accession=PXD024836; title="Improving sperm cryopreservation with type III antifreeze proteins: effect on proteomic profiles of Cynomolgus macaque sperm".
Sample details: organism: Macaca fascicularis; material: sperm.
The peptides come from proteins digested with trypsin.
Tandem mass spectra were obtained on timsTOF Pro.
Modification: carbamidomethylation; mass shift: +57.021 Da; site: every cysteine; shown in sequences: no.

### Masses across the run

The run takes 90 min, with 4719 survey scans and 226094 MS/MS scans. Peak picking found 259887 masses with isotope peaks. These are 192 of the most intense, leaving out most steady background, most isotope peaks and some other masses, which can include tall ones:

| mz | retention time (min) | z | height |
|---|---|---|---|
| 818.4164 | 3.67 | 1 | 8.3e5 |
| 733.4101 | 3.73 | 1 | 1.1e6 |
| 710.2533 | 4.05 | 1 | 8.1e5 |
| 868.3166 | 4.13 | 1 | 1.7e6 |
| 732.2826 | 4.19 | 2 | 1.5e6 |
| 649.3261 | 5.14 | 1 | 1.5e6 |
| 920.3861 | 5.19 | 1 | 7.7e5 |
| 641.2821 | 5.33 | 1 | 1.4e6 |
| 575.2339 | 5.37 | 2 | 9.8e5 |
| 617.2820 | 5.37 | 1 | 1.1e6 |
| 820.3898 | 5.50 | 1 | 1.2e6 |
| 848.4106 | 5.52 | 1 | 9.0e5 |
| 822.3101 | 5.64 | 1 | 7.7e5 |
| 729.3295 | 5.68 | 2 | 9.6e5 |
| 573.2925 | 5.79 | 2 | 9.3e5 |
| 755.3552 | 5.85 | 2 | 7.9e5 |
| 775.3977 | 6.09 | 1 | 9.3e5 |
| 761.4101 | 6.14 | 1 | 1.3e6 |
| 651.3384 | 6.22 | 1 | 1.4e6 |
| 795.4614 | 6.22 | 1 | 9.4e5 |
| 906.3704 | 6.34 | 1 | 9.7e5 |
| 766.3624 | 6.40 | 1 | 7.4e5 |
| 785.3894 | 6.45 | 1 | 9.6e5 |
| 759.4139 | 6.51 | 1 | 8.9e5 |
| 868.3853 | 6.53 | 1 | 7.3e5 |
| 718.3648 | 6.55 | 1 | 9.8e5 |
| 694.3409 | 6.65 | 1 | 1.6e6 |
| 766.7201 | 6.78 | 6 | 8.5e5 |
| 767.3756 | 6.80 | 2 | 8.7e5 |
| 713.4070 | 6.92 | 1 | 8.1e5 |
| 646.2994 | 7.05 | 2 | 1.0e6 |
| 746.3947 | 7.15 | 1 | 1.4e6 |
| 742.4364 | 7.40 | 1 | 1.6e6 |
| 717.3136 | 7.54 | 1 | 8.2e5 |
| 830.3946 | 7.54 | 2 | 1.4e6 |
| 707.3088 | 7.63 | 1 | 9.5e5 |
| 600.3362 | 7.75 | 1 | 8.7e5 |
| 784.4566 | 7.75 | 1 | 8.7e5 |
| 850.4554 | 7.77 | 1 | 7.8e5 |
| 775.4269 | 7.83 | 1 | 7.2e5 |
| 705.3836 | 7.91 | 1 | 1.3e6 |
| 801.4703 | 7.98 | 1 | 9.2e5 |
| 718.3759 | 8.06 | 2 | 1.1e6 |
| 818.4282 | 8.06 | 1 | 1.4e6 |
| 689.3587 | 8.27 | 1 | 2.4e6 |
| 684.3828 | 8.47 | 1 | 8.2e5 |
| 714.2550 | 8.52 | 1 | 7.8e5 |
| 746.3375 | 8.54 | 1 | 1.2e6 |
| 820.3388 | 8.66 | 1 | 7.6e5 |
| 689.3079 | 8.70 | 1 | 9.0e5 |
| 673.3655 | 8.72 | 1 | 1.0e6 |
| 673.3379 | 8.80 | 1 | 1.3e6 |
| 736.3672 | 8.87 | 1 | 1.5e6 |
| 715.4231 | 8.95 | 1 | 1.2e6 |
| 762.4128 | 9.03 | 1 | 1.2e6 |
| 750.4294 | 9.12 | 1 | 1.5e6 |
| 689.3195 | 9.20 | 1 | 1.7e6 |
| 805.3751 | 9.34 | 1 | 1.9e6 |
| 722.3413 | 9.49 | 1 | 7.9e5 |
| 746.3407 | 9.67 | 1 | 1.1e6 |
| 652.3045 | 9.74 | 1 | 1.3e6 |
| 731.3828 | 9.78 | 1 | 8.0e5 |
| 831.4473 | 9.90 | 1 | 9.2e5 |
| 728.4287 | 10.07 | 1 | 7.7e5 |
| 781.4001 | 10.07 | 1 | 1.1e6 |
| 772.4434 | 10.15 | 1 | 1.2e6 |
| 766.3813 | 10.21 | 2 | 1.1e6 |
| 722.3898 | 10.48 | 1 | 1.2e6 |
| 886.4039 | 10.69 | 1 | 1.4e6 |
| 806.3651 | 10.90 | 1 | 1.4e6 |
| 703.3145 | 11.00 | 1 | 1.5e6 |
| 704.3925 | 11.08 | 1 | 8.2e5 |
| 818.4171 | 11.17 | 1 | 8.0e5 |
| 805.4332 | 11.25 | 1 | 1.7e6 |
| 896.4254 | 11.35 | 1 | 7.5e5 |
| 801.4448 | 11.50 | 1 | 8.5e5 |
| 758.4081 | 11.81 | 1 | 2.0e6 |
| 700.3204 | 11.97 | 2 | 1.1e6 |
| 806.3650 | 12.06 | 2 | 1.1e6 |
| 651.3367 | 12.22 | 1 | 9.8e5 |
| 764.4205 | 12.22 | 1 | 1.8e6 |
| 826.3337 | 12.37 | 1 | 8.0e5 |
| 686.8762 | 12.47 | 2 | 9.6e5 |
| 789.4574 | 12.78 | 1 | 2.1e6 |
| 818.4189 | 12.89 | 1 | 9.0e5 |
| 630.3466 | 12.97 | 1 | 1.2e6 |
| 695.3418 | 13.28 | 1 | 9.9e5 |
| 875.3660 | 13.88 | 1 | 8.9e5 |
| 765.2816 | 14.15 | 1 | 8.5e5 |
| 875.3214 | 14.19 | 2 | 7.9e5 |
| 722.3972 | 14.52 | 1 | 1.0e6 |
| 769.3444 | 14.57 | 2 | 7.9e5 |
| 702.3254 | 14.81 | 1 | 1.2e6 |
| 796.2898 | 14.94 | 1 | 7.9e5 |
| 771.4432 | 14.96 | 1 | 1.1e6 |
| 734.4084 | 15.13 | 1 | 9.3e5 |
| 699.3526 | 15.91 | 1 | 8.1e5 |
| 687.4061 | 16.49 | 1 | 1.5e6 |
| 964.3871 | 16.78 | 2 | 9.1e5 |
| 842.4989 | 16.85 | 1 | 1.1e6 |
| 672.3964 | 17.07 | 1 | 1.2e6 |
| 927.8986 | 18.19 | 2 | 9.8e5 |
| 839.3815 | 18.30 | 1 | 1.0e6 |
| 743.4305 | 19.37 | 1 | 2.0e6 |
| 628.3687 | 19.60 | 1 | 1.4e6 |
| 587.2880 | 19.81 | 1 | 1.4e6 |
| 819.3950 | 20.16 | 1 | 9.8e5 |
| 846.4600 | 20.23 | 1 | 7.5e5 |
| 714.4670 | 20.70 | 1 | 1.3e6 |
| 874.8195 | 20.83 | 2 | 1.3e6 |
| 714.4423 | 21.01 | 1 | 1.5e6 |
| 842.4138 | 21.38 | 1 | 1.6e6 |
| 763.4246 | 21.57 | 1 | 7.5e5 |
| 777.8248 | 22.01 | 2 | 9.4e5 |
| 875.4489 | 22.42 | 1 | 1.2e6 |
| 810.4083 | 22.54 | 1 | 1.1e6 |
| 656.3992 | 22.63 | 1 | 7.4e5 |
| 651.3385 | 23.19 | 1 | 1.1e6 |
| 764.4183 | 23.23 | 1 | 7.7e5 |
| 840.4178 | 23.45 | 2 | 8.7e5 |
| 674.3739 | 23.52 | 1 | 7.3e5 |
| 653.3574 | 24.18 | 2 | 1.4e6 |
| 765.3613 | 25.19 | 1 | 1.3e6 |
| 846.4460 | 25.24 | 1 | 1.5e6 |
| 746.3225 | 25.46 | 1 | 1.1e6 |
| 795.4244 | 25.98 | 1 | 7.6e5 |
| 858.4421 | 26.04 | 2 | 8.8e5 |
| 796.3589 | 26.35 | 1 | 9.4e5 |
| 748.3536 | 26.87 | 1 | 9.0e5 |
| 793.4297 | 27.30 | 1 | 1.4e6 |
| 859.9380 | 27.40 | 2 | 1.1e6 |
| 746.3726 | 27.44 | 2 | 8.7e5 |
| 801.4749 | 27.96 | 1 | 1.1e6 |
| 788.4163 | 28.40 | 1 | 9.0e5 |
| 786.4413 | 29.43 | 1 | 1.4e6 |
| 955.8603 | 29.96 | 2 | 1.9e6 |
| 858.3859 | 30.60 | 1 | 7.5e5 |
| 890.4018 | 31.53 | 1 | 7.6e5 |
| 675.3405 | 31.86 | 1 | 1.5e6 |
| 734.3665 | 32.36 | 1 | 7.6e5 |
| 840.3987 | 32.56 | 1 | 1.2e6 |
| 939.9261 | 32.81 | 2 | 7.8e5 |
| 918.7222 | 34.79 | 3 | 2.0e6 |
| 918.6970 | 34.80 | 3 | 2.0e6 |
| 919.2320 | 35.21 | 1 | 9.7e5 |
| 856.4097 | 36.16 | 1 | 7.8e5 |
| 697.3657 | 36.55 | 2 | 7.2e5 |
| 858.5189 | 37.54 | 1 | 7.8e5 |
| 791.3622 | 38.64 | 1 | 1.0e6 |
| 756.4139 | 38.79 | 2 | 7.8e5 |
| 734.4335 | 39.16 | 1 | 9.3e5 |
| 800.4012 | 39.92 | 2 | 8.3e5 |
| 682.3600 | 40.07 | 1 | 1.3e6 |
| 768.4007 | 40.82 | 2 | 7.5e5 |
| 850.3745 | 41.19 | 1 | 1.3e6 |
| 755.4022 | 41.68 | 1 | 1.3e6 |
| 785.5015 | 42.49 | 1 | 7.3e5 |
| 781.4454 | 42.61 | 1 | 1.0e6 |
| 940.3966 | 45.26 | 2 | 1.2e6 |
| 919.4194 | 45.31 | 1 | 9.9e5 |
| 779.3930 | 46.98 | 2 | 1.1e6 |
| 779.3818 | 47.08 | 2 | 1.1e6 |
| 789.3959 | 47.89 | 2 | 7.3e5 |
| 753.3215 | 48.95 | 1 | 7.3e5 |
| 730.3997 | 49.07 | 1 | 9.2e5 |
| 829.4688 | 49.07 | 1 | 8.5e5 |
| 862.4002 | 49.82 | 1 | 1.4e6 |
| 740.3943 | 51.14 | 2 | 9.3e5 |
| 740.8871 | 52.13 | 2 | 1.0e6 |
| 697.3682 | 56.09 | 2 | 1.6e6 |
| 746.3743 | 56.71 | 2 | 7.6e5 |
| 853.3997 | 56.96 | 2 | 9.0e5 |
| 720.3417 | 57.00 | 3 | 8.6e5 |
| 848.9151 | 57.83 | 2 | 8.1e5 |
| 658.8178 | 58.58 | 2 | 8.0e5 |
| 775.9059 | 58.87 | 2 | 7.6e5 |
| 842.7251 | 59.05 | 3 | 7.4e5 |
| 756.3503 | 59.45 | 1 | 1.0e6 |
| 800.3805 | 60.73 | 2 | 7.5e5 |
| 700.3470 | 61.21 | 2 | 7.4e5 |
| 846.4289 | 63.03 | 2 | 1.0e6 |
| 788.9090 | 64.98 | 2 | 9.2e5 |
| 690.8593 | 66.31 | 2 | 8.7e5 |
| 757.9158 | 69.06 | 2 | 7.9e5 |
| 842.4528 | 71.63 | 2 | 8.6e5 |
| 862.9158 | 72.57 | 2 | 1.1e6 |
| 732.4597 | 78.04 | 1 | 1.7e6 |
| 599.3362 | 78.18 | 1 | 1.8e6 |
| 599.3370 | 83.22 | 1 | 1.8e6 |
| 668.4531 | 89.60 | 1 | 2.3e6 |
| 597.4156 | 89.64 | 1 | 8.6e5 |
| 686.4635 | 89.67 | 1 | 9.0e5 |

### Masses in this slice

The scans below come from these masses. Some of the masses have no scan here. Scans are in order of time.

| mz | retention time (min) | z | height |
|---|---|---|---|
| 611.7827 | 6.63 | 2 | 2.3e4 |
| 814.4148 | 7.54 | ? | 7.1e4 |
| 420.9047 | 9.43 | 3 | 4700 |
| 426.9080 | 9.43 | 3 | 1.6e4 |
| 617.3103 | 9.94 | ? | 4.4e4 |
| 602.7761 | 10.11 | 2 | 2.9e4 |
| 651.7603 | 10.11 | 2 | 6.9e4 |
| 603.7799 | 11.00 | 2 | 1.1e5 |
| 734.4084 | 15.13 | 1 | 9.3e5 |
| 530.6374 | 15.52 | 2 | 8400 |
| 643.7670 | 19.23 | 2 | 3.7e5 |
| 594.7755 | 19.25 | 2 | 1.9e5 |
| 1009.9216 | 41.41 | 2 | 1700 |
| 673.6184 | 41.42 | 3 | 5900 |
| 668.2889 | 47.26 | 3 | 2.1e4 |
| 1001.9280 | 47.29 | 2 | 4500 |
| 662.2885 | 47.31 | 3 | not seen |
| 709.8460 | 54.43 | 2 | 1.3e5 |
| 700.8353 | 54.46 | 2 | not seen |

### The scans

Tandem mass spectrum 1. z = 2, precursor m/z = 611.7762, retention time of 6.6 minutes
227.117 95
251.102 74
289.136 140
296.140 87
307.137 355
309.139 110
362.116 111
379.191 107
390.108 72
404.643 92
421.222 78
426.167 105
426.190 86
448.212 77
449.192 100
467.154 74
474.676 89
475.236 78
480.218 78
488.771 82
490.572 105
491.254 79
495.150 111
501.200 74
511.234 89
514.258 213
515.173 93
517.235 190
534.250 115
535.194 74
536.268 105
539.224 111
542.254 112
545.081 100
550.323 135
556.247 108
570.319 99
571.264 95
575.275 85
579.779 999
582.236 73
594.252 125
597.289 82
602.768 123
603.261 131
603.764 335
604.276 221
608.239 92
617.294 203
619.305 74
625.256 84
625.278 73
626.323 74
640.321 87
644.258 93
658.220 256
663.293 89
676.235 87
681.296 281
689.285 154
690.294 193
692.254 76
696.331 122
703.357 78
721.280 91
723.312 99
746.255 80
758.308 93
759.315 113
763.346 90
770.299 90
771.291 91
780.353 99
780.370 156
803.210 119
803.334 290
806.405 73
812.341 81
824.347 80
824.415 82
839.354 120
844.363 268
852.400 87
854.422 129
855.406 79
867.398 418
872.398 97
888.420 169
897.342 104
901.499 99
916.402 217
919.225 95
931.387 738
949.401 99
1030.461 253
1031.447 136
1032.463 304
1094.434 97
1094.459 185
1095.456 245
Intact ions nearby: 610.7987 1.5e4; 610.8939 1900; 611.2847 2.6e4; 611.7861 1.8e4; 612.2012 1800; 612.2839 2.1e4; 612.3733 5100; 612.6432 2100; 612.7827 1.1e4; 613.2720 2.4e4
Best match: KYSYM(+15.99)NICK, probability 99%
Marked peaks:
307.137  y2
379.191  b3
514.258  a4
517.235  y4-NH3
539.224  y8-NH3(2+)
542.254  b4
579.779  precursor-CH4SO(2+)
602.768  precursor-H2O(2+)
603.261  precursor-NH3(2+)
681.296  y5
689.285  b5
803.334  b6
844.363  y6
888.420  a7
916.402  b7
931.387  y7
1094.459  y8
1095.456  y8 isotope

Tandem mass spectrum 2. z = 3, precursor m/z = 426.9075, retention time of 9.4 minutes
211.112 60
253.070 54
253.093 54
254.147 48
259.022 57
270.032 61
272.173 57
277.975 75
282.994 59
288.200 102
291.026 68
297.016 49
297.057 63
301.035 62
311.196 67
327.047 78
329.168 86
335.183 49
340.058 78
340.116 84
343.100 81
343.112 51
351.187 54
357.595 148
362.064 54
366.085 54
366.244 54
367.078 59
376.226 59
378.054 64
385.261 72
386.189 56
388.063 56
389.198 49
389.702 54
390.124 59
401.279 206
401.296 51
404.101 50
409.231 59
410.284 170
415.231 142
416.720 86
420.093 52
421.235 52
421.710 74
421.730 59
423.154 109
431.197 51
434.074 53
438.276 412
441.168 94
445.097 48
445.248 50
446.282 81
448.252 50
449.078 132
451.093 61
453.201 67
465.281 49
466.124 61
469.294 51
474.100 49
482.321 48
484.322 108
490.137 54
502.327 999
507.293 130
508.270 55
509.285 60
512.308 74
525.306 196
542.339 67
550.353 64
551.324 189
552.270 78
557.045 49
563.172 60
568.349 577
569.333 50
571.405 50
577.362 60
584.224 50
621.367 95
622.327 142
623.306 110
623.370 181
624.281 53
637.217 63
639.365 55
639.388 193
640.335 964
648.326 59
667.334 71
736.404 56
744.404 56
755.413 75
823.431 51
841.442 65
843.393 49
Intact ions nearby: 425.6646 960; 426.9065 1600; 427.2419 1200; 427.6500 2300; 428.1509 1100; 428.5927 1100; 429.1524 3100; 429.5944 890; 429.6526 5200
Best match: RAPISDHTLLR, probability 99%
Marked peaks:
211.112  b2-NH3
288.200  y2
311.196  y5-H2O(2+)
389.198  b7(2+)
401.279  y3
410.284  a4
421.235  precursor-NH3(3+)
438.276  b4
441.168  internal-SDHT
453.201  internal-ISDH
484.322  y4-H2O
502.327  y4
507.293  b5-H2O
525.306  b5
621.367  y5-H2O
622.327  b6-H2O
623.306  b6-NH3
639.388  y5
640.335  b6
736.404  y6-H2O
823.431  y7-H2O
841.442  y7

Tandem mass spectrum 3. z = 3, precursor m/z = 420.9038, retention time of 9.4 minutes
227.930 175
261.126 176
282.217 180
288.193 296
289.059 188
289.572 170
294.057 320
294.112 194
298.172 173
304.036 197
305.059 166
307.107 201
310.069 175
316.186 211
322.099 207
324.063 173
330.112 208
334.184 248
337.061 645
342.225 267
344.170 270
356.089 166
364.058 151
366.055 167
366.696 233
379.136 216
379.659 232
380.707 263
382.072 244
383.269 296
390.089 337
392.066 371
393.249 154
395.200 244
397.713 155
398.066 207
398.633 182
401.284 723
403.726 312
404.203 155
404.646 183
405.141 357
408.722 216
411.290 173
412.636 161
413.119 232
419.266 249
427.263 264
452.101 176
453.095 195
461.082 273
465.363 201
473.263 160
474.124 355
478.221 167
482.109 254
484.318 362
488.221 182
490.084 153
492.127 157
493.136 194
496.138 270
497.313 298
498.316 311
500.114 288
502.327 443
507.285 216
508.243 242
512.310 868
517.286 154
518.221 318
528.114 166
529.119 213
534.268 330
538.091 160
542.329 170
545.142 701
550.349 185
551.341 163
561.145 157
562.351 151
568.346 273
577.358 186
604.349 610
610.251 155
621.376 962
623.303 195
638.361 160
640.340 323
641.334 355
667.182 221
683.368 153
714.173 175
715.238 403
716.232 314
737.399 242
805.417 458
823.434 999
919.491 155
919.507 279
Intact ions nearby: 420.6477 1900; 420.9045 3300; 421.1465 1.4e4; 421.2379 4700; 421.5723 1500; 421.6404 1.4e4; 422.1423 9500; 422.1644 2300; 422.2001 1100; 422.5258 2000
Relative to scan 2, this peptide measures about 18.01 Da lighter. Recurring here: scan 2's b6 and y3. Shifted by that mass: that scan's y4 to 484.318, y5 to 621.376, y7 to 823.434.
Best match: RAPISDHT(-18.01)LLR, probability 85%
Marked peaks:
401.284  y3
484.318  y4
517.286  y9(2+)
604.349  y5-NH3
621.376  y5
623.303  b6-NH3
640.340  b6
805.417  y7-H2O
823.434  y7
919.491  y8-NH3

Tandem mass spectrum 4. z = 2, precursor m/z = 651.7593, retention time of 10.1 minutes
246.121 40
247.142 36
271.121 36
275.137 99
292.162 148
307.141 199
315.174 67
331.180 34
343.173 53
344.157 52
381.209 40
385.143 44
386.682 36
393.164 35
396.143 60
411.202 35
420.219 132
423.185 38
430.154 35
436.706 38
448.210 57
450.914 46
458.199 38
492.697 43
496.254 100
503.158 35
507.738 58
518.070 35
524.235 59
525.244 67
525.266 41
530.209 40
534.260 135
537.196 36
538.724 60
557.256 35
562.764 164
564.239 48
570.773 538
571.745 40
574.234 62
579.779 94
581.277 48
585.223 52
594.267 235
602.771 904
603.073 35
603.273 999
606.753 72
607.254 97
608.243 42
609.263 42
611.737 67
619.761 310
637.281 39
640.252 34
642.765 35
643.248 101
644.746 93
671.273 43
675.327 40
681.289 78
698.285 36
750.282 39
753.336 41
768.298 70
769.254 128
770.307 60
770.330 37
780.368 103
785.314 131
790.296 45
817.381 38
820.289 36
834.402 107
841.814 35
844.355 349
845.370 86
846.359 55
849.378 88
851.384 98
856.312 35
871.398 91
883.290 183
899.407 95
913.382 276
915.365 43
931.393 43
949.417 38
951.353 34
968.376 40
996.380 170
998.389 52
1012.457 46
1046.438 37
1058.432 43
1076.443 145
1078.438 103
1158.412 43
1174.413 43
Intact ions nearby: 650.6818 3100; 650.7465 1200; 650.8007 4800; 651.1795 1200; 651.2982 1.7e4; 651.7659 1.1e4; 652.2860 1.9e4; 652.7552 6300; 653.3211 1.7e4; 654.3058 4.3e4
Against scan 1, this peptide measures about 79.97 Da heavier. The peaks in common include that scan's y2, y5 and y6. Shifted by that mass: scan 1's b5 to 769.254, b6 to 883.290, b7 to 996.380, y8 to 1174.413.
Best match: KYS(+79.97)YM(+15.99)NICK, probability 99%
Marked peaks:
275.137  b2-NH3
292.162  b2
307.141  y2
393.164  b6-H3PO4(2+)
420.219  y3
524.235  b4-H3PO4
534.260  y4
538.724  y8-H3PO4(2+)
602.771  precursor-H3PO4(2+)
603.273  precursor-H3PO4(2+) isotope
619.761  precursor-CH4SO(2+)
642.765  precursor-H2O(2+)
643.248  precursor-NH3(2+)
671.273  b5-H3PO4
681.289  y5
769.254  b5
785.314  b6-H3PO4
844.355  y6
883.290  b6
913.382  y7-H3PO4
968.376  a7
996.380  b7
1058.432  b8-H3PO4
1076.443  y8-H3PO4
1174.413  y8

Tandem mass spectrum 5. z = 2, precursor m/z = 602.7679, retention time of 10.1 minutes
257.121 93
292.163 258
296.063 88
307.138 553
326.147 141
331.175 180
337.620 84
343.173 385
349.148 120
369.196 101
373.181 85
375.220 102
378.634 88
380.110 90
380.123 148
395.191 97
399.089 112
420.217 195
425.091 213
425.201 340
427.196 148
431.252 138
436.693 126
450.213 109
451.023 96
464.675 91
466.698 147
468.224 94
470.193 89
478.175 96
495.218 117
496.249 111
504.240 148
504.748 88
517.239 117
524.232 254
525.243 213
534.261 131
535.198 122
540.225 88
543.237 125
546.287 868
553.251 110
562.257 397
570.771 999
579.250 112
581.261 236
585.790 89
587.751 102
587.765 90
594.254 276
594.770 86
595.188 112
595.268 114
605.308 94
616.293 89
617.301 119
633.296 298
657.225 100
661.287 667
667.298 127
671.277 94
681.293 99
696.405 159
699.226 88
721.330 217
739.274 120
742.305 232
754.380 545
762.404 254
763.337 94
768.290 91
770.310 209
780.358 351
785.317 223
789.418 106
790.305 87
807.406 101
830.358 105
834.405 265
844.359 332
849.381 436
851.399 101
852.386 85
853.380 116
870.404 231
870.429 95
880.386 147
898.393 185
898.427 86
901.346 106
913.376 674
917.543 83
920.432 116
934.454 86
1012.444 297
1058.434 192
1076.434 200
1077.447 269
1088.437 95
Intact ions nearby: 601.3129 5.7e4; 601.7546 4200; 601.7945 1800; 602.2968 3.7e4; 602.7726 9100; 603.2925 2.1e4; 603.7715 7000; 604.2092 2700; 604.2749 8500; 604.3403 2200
Relative to scan 1, this peptide measures about 18.02 Da lighter. Recurring here: scan 1's y2, y5 and y6. Moved by the same mass: scan 1's b4 to 524.232, b5 to 671.277, b6 to 785.317, b7 to 898.393, y7 to 913.376.
Best match: KYS(-18.01)YM(+15.99)NICK, probability 90%
Marked peaks:
292.163  b2
307.138  y2
343.173  b3-H2O
380.123  internal-S(-18.01)YM(+15.99)
420.217  y3
496.249  a4
517.239  y4-NH3
524.232  b4
534.261  y4
570.771  precursor-CH4SO(2+)
594.254  precursor-NH3(2+)
617.301  y5-CH4SO
671.277  b5
681.293  y5
768.290  b6-NH3
780.358  y6-CH4SO
785.317  b6
834.405  b7-CH4SO
844.359  y6
849.381  y7-CH4SO
870.404  a7
880.386  b7-H2O
898.393  b7
913.376  y7
1012.444  y8-CH4SO
1058.434  b8
1076.434  y8

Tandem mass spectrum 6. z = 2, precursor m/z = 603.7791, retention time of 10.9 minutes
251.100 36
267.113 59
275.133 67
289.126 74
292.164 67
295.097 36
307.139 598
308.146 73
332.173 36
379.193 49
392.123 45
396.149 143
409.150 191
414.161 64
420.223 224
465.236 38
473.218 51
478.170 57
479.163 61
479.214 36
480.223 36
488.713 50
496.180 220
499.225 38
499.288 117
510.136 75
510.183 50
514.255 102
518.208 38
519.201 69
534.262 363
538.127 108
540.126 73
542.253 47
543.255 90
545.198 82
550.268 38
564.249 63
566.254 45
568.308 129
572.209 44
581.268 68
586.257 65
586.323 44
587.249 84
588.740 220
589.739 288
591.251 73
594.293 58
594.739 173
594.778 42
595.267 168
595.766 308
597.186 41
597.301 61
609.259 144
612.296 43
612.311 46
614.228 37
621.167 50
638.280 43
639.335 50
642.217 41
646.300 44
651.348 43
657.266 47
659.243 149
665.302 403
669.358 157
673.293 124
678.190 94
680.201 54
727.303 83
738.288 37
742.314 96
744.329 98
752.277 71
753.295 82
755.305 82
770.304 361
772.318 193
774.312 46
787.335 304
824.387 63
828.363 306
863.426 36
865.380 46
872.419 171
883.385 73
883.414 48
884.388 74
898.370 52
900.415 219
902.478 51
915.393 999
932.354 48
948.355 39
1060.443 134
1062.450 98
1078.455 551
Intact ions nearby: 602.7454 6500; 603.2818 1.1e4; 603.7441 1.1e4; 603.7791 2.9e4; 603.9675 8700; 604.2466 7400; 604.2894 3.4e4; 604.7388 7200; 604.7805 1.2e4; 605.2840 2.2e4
Relative to scan 1, the neutral mass is about 15.99 Da lighter. The peaks in common include that scan's b3, b4 and y2. Moved by the same mass: scan 1's b5 to 673.293, b6 to 787.335, b7 to 900.415, y5 to 665.302, y6 to 828.363.
Best match: KYSYMNICK, probability 99%
Marked peaks:
251.100  internal-YS
275.133  b2-NH3
292.164  b2
307.139  y2
379.193  b3
396.149  internal-YSY-H2O
409.150  internal-YMN
414.161  internal-YSY
420.223  y3
496.180  internal-SYMN
514.255  a4
519.201  internal-MNIC
534.262  y4
542.253  b4
545.198  internal-YSYM
594.778  precursor-H2O(2+)
595.267  precursor-NH3(2+)
665.302  y5
673.293  b5
770.304  b6-NH3
787.335  b6
828.363  y6
872.419  a7
883.385  b7-NH3
884.388  b7-NH3 isotope
898.370  y7-NH3
900.415  b7
915.393  y7
1060.443  b8
1078.455  y8

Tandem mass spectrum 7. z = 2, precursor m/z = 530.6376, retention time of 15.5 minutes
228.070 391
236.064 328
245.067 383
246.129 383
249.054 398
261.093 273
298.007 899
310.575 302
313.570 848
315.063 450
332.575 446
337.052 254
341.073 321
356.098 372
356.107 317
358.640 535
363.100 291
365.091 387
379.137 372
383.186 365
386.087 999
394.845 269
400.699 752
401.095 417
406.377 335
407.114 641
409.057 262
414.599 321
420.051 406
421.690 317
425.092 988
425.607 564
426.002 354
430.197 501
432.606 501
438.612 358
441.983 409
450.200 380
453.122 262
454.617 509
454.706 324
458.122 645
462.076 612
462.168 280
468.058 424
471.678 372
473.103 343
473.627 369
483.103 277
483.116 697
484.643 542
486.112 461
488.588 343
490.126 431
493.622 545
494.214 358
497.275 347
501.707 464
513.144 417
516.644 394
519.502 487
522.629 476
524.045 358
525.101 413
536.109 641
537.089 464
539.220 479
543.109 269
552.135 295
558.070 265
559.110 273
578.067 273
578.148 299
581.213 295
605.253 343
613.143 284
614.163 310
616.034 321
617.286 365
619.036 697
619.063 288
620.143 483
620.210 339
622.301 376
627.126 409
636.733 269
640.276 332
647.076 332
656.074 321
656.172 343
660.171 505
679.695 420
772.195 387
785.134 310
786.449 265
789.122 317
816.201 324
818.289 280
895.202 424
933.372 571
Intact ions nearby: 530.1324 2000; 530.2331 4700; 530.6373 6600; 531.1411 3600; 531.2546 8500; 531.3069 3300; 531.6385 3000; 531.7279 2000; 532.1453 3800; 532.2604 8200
Best match: no confident match

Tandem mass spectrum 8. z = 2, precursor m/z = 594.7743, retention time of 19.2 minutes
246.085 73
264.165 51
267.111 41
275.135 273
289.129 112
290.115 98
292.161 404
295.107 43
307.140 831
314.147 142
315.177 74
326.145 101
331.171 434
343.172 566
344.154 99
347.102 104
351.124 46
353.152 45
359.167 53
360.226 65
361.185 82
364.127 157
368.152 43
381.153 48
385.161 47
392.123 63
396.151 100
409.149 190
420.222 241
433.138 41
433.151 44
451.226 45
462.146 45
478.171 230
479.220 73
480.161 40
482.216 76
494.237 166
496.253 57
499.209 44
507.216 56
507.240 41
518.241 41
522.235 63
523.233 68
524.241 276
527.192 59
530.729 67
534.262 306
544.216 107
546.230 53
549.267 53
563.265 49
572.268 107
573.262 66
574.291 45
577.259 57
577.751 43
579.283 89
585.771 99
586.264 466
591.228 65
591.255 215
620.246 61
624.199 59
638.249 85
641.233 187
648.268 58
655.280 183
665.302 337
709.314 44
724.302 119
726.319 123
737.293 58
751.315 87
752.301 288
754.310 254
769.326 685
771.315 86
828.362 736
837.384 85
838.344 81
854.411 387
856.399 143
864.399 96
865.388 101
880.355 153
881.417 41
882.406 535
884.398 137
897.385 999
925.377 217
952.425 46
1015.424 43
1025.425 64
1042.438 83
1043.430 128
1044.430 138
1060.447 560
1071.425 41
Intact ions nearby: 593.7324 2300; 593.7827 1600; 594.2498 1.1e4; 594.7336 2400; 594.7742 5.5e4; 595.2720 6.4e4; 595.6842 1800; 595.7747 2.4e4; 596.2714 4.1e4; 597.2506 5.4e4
Against scan 5, the neutral mass is about 15.99 Da lighter. Shared peaks include scan 5's b2, b4, y2, y3 and y4. Moved by the same mass: scan 5's b5 to 655.280, b6 to 769.326, b7 to 882.406, b8 to 1042.438, y5 to 665.302.
Best match: KYS(-18.01)YMNICK, probability 90%
Marked peaks:
246.085  internal-MN
264.165  a2
267.111  internal-YM-CO
275.135  b2-NH3
289.129  y2-H2O
290.115  y2-NH3
292.161  b2
295.107  internal-YM
307.140  y2
343.172  b3-H2O
344.154  b3-NH3
361.185  b3
364.127  internal-S(-18.01)YM
385.161  b6(2+)
396.151  internal-YS(-18.01)Y
409.149  internal-YMN
420.222  y3
478.171  internal-S(-18.01)YMN
507.216  b4-NH3
522.235  internal-YMNI
524.241  b4
527.192  internal-YS(-18.01)YM
530.729  y8(2+)
534.262  y4
585.771  precursor-H2O(2+)
586.264  precursor-NH3(2+)
638.249  b5-NH3
648.268  y5-NH3
655.280  b5
665.302  y5
751.315  b6-H2O
752.301  b6-NH3
769.326  b6
828.362  y6
854.411  a7
864.399  b7-H2O
865.388  b7-NH3
880.355  y7-NH3
882.406  b7
897.385  y7
1042.438  b8
1043.430  y8-NH3
1044.430  y8-NH3 isotope
1060.447  y8

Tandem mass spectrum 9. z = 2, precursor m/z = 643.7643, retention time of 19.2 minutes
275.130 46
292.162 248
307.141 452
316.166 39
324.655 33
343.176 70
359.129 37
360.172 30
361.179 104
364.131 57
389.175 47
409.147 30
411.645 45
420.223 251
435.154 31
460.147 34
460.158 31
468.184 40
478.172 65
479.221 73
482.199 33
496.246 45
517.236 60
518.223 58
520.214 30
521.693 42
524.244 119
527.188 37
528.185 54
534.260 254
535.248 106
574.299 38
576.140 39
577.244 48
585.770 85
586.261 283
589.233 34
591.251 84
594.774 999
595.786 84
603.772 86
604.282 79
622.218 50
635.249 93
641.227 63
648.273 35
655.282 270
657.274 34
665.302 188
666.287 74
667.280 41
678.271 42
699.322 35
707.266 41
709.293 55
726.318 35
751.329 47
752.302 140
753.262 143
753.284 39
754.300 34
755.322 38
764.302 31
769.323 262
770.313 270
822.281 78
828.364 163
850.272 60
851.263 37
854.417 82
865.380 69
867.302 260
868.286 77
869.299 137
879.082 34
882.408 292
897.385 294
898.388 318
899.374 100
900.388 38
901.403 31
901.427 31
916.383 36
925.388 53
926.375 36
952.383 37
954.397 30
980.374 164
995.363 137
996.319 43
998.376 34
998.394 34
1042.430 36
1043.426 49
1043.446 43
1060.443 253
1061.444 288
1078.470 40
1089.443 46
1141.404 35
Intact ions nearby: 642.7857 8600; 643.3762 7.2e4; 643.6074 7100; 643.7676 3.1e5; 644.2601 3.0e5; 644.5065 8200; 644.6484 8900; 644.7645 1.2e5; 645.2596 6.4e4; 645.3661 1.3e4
Relative to scan 4, the neutral mass is about 15.99 Da lighter. The peaks in common include that scan's b2, y2, y3 and y4. Moved by the same mass: that scan's b5 to 753.262, b6 to 867.302, b7 to 980.374, y5 to 665.302, y6 to 828.364.
Best match: KYS(+79.97)YMNICK, probability 99%
Marked peaks:
292.162  b2
307.141  y2
361.179  b3-H3PO4
409.147  internal-YMN
420.223  y3
517.236  y4-NH3
524.244  b4-H3PO4
534.260  y4
594.774  precursor-H3PO4(2+)
622.218  b4
635.249  precursor-NH3(2+)
648.273  y5-NH3
655.282  b5-H3PO4
665.302  y5
753.262  b5
769.323  b6-H3PO4
828.364  y6
850.272  b6-NH3
867.302  b6
882.408  b7-H3PO4
897.385  y7-H3PO4
898.388  y7-H3PO4 isotope
980.374  b7
995.363  y7
1042.430  b8-H3PO4
1060.443  y8-H3PO4
1061.444  y8-H3PO4 isotope
1141.404  y8-NH3

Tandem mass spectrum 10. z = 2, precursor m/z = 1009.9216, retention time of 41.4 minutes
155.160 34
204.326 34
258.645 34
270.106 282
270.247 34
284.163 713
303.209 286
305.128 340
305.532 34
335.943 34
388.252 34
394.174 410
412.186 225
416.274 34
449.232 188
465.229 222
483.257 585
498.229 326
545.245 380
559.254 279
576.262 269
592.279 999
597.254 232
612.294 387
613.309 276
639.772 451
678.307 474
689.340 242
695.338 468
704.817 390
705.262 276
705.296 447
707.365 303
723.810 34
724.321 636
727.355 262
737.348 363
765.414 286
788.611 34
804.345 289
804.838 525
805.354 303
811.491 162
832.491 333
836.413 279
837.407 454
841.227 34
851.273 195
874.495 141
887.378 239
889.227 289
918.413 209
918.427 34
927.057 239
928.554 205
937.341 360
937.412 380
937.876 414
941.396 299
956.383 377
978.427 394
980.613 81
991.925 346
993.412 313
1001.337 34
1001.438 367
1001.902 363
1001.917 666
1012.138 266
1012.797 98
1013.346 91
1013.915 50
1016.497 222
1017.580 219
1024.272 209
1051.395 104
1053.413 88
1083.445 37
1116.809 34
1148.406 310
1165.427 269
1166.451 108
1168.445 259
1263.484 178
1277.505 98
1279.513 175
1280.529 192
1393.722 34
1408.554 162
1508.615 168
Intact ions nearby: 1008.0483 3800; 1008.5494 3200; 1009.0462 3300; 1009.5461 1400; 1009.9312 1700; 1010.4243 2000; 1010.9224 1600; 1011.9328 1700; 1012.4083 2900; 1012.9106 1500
Best match: FTYVTELNNDMEM(+15.99)MHK, probability 40% / FTYVTELNNDMEMM(+15.99)HK, probability 35% / FTYVTELNNDM(+15.99)EMMHK, probability 15%
These differ only in where the modification sits.
Marked peaks, taking the likeliest candidate:
394.174  b3-H2O
412.186  b3
612.294  b5
639.772  y10(2+)
804.345  y13(2+)
836.413  b7-H2O
937.341  y7
1001.438  precursor-NH3(2+)
1051.395  y8
1148.406  y9-NH3
1165.427  y9
1508.615  y12

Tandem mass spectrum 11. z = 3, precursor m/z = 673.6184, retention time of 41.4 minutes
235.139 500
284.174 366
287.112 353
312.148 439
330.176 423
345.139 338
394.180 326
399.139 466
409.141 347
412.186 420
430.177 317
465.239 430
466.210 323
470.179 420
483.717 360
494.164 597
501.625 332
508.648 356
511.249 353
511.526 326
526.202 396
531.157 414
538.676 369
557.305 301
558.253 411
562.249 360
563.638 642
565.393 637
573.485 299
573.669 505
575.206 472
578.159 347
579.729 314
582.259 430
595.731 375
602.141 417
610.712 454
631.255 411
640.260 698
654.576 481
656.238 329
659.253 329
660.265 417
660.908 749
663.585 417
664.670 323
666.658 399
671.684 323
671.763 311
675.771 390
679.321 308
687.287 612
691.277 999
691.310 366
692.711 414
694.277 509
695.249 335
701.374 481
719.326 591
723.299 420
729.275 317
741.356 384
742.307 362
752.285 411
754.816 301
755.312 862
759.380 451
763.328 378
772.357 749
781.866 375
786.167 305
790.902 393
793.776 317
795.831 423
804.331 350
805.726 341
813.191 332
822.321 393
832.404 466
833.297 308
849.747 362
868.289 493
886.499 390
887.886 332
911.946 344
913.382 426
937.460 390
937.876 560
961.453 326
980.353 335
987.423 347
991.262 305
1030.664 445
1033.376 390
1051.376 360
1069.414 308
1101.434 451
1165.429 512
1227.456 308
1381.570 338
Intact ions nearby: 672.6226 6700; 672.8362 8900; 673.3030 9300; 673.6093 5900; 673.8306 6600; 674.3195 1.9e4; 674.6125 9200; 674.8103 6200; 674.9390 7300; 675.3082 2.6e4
Best match: FTYVTELNNDMEMM(+15.99)HK, probability 55% / FTYVTELNNDMEM(+15.99)MHK, probability 40%
These differ only in where the modification sits.
Marked peaks, taking the likeliest candidate:
284.174  y2
394.180  b3-H2O
412.186  b3
511.249  b4
526.202  y8(2+)
562.249  y4
631.255  y10-NH3(2+)
691.277  y5
741.356  b6
754.816  y12(2+)
795.831  y13-NH3(2+)
804.331  y13(2+)
822.321  y6
1033.376  y8-H2O
1101.434  y9-CH4SO
1165.429  y9

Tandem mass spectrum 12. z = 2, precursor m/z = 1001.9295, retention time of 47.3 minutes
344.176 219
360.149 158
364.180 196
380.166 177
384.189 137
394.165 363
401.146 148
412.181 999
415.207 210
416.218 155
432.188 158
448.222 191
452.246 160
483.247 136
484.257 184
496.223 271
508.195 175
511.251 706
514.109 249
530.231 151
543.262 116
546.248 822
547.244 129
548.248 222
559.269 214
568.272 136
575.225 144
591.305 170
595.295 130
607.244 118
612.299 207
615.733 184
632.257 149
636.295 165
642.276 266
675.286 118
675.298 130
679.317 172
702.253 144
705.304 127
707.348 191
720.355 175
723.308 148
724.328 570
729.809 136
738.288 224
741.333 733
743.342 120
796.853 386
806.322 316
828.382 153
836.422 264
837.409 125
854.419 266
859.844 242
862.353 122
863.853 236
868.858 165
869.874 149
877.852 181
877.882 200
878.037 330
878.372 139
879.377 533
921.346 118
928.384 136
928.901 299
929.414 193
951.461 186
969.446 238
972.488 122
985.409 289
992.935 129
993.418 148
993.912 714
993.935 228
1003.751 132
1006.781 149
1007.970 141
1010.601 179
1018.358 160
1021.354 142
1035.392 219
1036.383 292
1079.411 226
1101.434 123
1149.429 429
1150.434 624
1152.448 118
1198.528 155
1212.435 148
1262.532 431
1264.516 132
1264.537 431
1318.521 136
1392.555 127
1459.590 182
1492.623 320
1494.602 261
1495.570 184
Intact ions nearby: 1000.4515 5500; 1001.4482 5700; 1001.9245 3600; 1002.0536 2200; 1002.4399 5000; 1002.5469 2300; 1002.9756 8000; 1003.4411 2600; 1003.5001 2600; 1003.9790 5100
Best match: FTYVTELNNDMEMMHK, probability 99%
Marked peaks:
344.176  internal-TEL
384.189  a3
394.165  b3-H2O
412.181  b3
415.207  y3
511.251  b4
546.248  y4
575.225  y9(2+)
612.299  b5
675.298  y5
738.288  y12-NH3(2+)
741.333  b6
806.322  y6
836.422  b7-H2O
854.419  b7
868.858  y14-H2O(2+)
877.882  y14(2+)
921.346  y7
928.384  y15(2+)
928.901  b15(2+)
951.461  b8-NH3
992.935  precursor-H2O(2+)
993.418  precursor-NH3(2+)
1018.358  y8-NH3
1035.392  y8
1149.429  y9
1262.532  y10
1492.623  y12

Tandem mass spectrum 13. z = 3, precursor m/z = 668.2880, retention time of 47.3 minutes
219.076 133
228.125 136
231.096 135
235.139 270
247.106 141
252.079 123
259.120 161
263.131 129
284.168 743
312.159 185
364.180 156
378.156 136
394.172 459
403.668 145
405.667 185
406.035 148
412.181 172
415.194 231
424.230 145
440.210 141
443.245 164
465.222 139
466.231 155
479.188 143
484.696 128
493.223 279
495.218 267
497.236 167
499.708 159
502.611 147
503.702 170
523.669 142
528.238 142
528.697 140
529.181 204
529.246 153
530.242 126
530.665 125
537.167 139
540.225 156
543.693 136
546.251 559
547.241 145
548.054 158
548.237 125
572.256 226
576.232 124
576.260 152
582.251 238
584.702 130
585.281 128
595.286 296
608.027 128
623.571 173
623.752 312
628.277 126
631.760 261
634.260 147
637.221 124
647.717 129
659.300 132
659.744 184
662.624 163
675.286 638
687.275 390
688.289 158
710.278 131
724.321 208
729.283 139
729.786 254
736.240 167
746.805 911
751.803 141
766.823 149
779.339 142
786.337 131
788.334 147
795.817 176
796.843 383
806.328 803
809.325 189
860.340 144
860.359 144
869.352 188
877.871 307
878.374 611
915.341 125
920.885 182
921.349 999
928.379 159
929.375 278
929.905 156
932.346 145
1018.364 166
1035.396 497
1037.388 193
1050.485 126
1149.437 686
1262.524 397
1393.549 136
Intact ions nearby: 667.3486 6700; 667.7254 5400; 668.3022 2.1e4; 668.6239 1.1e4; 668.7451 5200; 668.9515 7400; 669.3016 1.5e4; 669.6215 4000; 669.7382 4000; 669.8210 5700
The same neutral mass as scan 12, in a different charge state and at about the same time. The peaks in common include scan 12's y4, y5, y6, y7, y8, y9, y10 and y14(2+).
Best match: FTYVTELNNDMEMMHK, probability 99%
Marked peaks:
284.168  y2
364.180  internal-TYV
394.172  b3-H2O
403.668  y6(2+)
412.181  b3
443.245  internal-VTEL
493.223  internal-YVTE
528.238  y4-H2O
529.181  internal-EMMH
546.251  y4
631.760  y10(2+)
675.286  y5
687.275  y11-H2O(2+)
746.805  y12(2+)
806.328  y6
869.352  y14-NH3(2+)
877.871  y14(2+)
878.374  y14(2+) isotope
921.349  y7
1018.364  y8-NH3
1035.396  y8
1149.437  y9
1262.524  y10

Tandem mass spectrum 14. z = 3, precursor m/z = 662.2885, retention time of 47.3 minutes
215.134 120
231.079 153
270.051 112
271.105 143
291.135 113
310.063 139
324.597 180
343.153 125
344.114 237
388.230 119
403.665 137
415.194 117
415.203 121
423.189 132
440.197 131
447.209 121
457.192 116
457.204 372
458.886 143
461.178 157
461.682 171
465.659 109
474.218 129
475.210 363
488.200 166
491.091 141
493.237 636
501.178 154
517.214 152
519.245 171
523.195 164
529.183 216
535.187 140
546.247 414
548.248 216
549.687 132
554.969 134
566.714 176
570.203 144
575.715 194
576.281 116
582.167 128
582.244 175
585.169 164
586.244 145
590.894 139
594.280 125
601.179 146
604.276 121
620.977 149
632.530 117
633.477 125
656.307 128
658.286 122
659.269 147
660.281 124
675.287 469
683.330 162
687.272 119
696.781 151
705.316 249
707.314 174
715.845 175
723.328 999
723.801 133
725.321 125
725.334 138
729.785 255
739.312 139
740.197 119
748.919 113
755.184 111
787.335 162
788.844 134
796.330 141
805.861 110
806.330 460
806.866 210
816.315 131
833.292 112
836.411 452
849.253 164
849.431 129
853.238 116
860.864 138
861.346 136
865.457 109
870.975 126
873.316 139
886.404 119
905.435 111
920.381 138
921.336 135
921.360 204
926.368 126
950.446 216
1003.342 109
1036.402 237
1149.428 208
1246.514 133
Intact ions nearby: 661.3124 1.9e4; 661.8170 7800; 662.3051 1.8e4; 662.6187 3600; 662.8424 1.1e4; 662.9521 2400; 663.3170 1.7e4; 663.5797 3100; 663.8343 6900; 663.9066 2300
Best match: FTYVTE(-18.01)LNNDMEMMHK, probability 30% / FTYVT(-18.01)ELNNDMEMMHK, probability 30% / FT(-18.01)YVTELNNDMEMMHK, probability 25%
These differ only in where the modification sits.
Marked peaks, taking the likeliest candidate:
344.114  internal-NND
403.665  y6(2+)
415.203  y3
461.178  y7(2+)
461.682  y7(2+) isotope
475.210  internal-YVTE(-18.01)
493.237  b4-H2O
529.183  internal-EMMH
546.247  y4
566.714  y9-NH3(2+)
594.280  b5-H2O
675.287  y5
687.272  y11(2+)
705.316  b6-H2O
723.328  b6
787.335  y13(2+)
806.330  y6
836.411  b7
921.360  y7
950.446  b8
1149.428  y9

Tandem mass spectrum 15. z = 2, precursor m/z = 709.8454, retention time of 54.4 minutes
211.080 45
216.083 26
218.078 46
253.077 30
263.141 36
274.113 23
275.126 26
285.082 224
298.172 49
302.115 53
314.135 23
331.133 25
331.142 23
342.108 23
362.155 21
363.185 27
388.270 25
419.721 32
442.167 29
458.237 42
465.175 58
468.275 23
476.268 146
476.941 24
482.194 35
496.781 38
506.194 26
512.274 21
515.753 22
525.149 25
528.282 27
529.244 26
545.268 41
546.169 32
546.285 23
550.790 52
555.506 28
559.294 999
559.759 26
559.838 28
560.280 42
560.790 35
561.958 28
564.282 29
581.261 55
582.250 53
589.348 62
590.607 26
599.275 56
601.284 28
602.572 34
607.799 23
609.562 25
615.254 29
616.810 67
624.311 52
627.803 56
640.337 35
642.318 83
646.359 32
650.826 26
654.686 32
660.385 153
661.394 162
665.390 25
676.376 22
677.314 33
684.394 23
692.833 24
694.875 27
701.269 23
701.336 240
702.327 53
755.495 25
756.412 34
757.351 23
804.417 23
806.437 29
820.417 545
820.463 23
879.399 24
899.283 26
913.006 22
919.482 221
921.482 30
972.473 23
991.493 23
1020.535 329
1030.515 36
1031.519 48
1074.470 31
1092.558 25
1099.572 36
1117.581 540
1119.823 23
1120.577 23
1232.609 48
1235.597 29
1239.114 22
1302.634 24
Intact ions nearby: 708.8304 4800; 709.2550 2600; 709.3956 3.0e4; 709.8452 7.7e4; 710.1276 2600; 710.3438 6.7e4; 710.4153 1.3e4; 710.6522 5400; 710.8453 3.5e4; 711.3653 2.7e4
Best match: WDPTVCALLTDK, probability 99%
Marked peaks:
274.113  a2
298.172  internal-PTV
302.115  b2
331.142  internal-VCA
363.185  y3
458.237  internal-CALL
476.268  y4
482.194  b4-H2O
550.790  y10-NH3(2+)
559.294  y10(2+)
581.261  b5-H2O
589.348  y5
599.275  b5
607.799  y11-H2O(2+)
616.810  y11(2+)
642.318  internal-PTVCAL
660.385  y6
701.336  precursor-NH3(2+)
820.417  y7
919.482  y8
1020.535  y9
1099.572  y10-H2O
1117.581  y10
1232.609  y11

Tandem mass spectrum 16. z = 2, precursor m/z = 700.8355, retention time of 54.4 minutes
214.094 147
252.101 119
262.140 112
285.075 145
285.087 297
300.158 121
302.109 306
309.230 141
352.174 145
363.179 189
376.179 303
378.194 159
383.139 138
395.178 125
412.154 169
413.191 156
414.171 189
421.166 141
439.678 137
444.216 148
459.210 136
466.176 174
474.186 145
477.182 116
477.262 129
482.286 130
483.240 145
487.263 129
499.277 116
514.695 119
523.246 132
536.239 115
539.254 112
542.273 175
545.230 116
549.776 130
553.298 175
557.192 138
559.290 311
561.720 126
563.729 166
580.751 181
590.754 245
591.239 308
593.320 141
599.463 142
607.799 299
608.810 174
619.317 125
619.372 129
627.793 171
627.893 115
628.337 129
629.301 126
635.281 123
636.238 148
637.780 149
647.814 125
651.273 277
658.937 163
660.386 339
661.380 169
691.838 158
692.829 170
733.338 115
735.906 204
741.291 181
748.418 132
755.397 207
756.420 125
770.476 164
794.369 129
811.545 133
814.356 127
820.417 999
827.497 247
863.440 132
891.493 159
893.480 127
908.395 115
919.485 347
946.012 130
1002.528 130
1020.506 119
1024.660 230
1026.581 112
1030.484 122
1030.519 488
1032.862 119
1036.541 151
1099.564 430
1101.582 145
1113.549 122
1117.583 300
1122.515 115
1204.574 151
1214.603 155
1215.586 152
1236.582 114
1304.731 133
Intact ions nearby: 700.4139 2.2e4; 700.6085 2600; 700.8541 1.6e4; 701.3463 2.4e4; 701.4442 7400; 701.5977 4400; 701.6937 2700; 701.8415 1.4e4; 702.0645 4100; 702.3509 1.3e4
Relative to scan 15, this peptide measures about 18.02 Da lighter. Recurring here: that scan's b2, y3, y6, y7 and y8. Shifted by that mass, divided by the ion's charge: that scan's y9 to 1002.528, y10 to 1099.564, y11 to 1214.603, y11(2+) to 607.799.
Best match: WDPT(-18.01)VCALLTDK, probability 85% / WD(-18.01)PTVCALLTDK, probability 5%
These differ only in where the modification sits.
Marked peaks, taking the likeliest candidate:
262.140  y2
302.109  b2
363.179  y3
607.799  y11(2+)
660.386  y6
691.838  precursor-H2O(2+)
741.291  b6
820.417  y7
919.485  y8
1002.528  y9
1020.506  b9-H2O
1099.564  y10
1214.603  y11
1236.582  b11-H2O

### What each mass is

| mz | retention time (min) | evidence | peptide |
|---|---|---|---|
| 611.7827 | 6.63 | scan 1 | KYSYM(+15.99)NICK |
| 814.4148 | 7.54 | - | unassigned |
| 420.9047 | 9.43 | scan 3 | RAPISDHT(-18.01)LLR |
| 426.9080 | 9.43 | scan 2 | RAPISDHTLLR |
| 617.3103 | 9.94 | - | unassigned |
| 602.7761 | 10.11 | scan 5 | KYS(-18.01)YM(+15.99)NICK |
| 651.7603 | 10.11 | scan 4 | KYS(+79.97)YM(+15.99)NICK |
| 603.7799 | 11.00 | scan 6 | KYSYMNICK |
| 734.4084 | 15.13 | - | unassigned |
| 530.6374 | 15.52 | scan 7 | unassigned |
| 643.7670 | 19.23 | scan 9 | KYS(+79.97)YMNICK |
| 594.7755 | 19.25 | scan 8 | KYS(-18.01)YMNICK |
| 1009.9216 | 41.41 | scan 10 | FTYVTELNNDMEM(+15.99)MHK (site uncertain) |
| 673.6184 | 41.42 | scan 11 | FTYVTELNNDMEMM(+15.99)HK (site uncertain) |
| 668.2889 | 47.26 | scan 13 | FTYVTELNNDMEMMHK |
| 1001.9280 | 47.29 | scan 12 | FTYVTELNNDMEMMHK |
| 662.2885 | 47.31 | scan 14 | FTYVTE(-18.01)LNNDMEMMHK (site uncertain) |
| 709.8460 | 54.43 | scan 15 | WDPTVCALLTDK |
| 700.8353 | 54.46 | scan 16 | WDPT(-18.01)VCALLTDK (site uncertain) |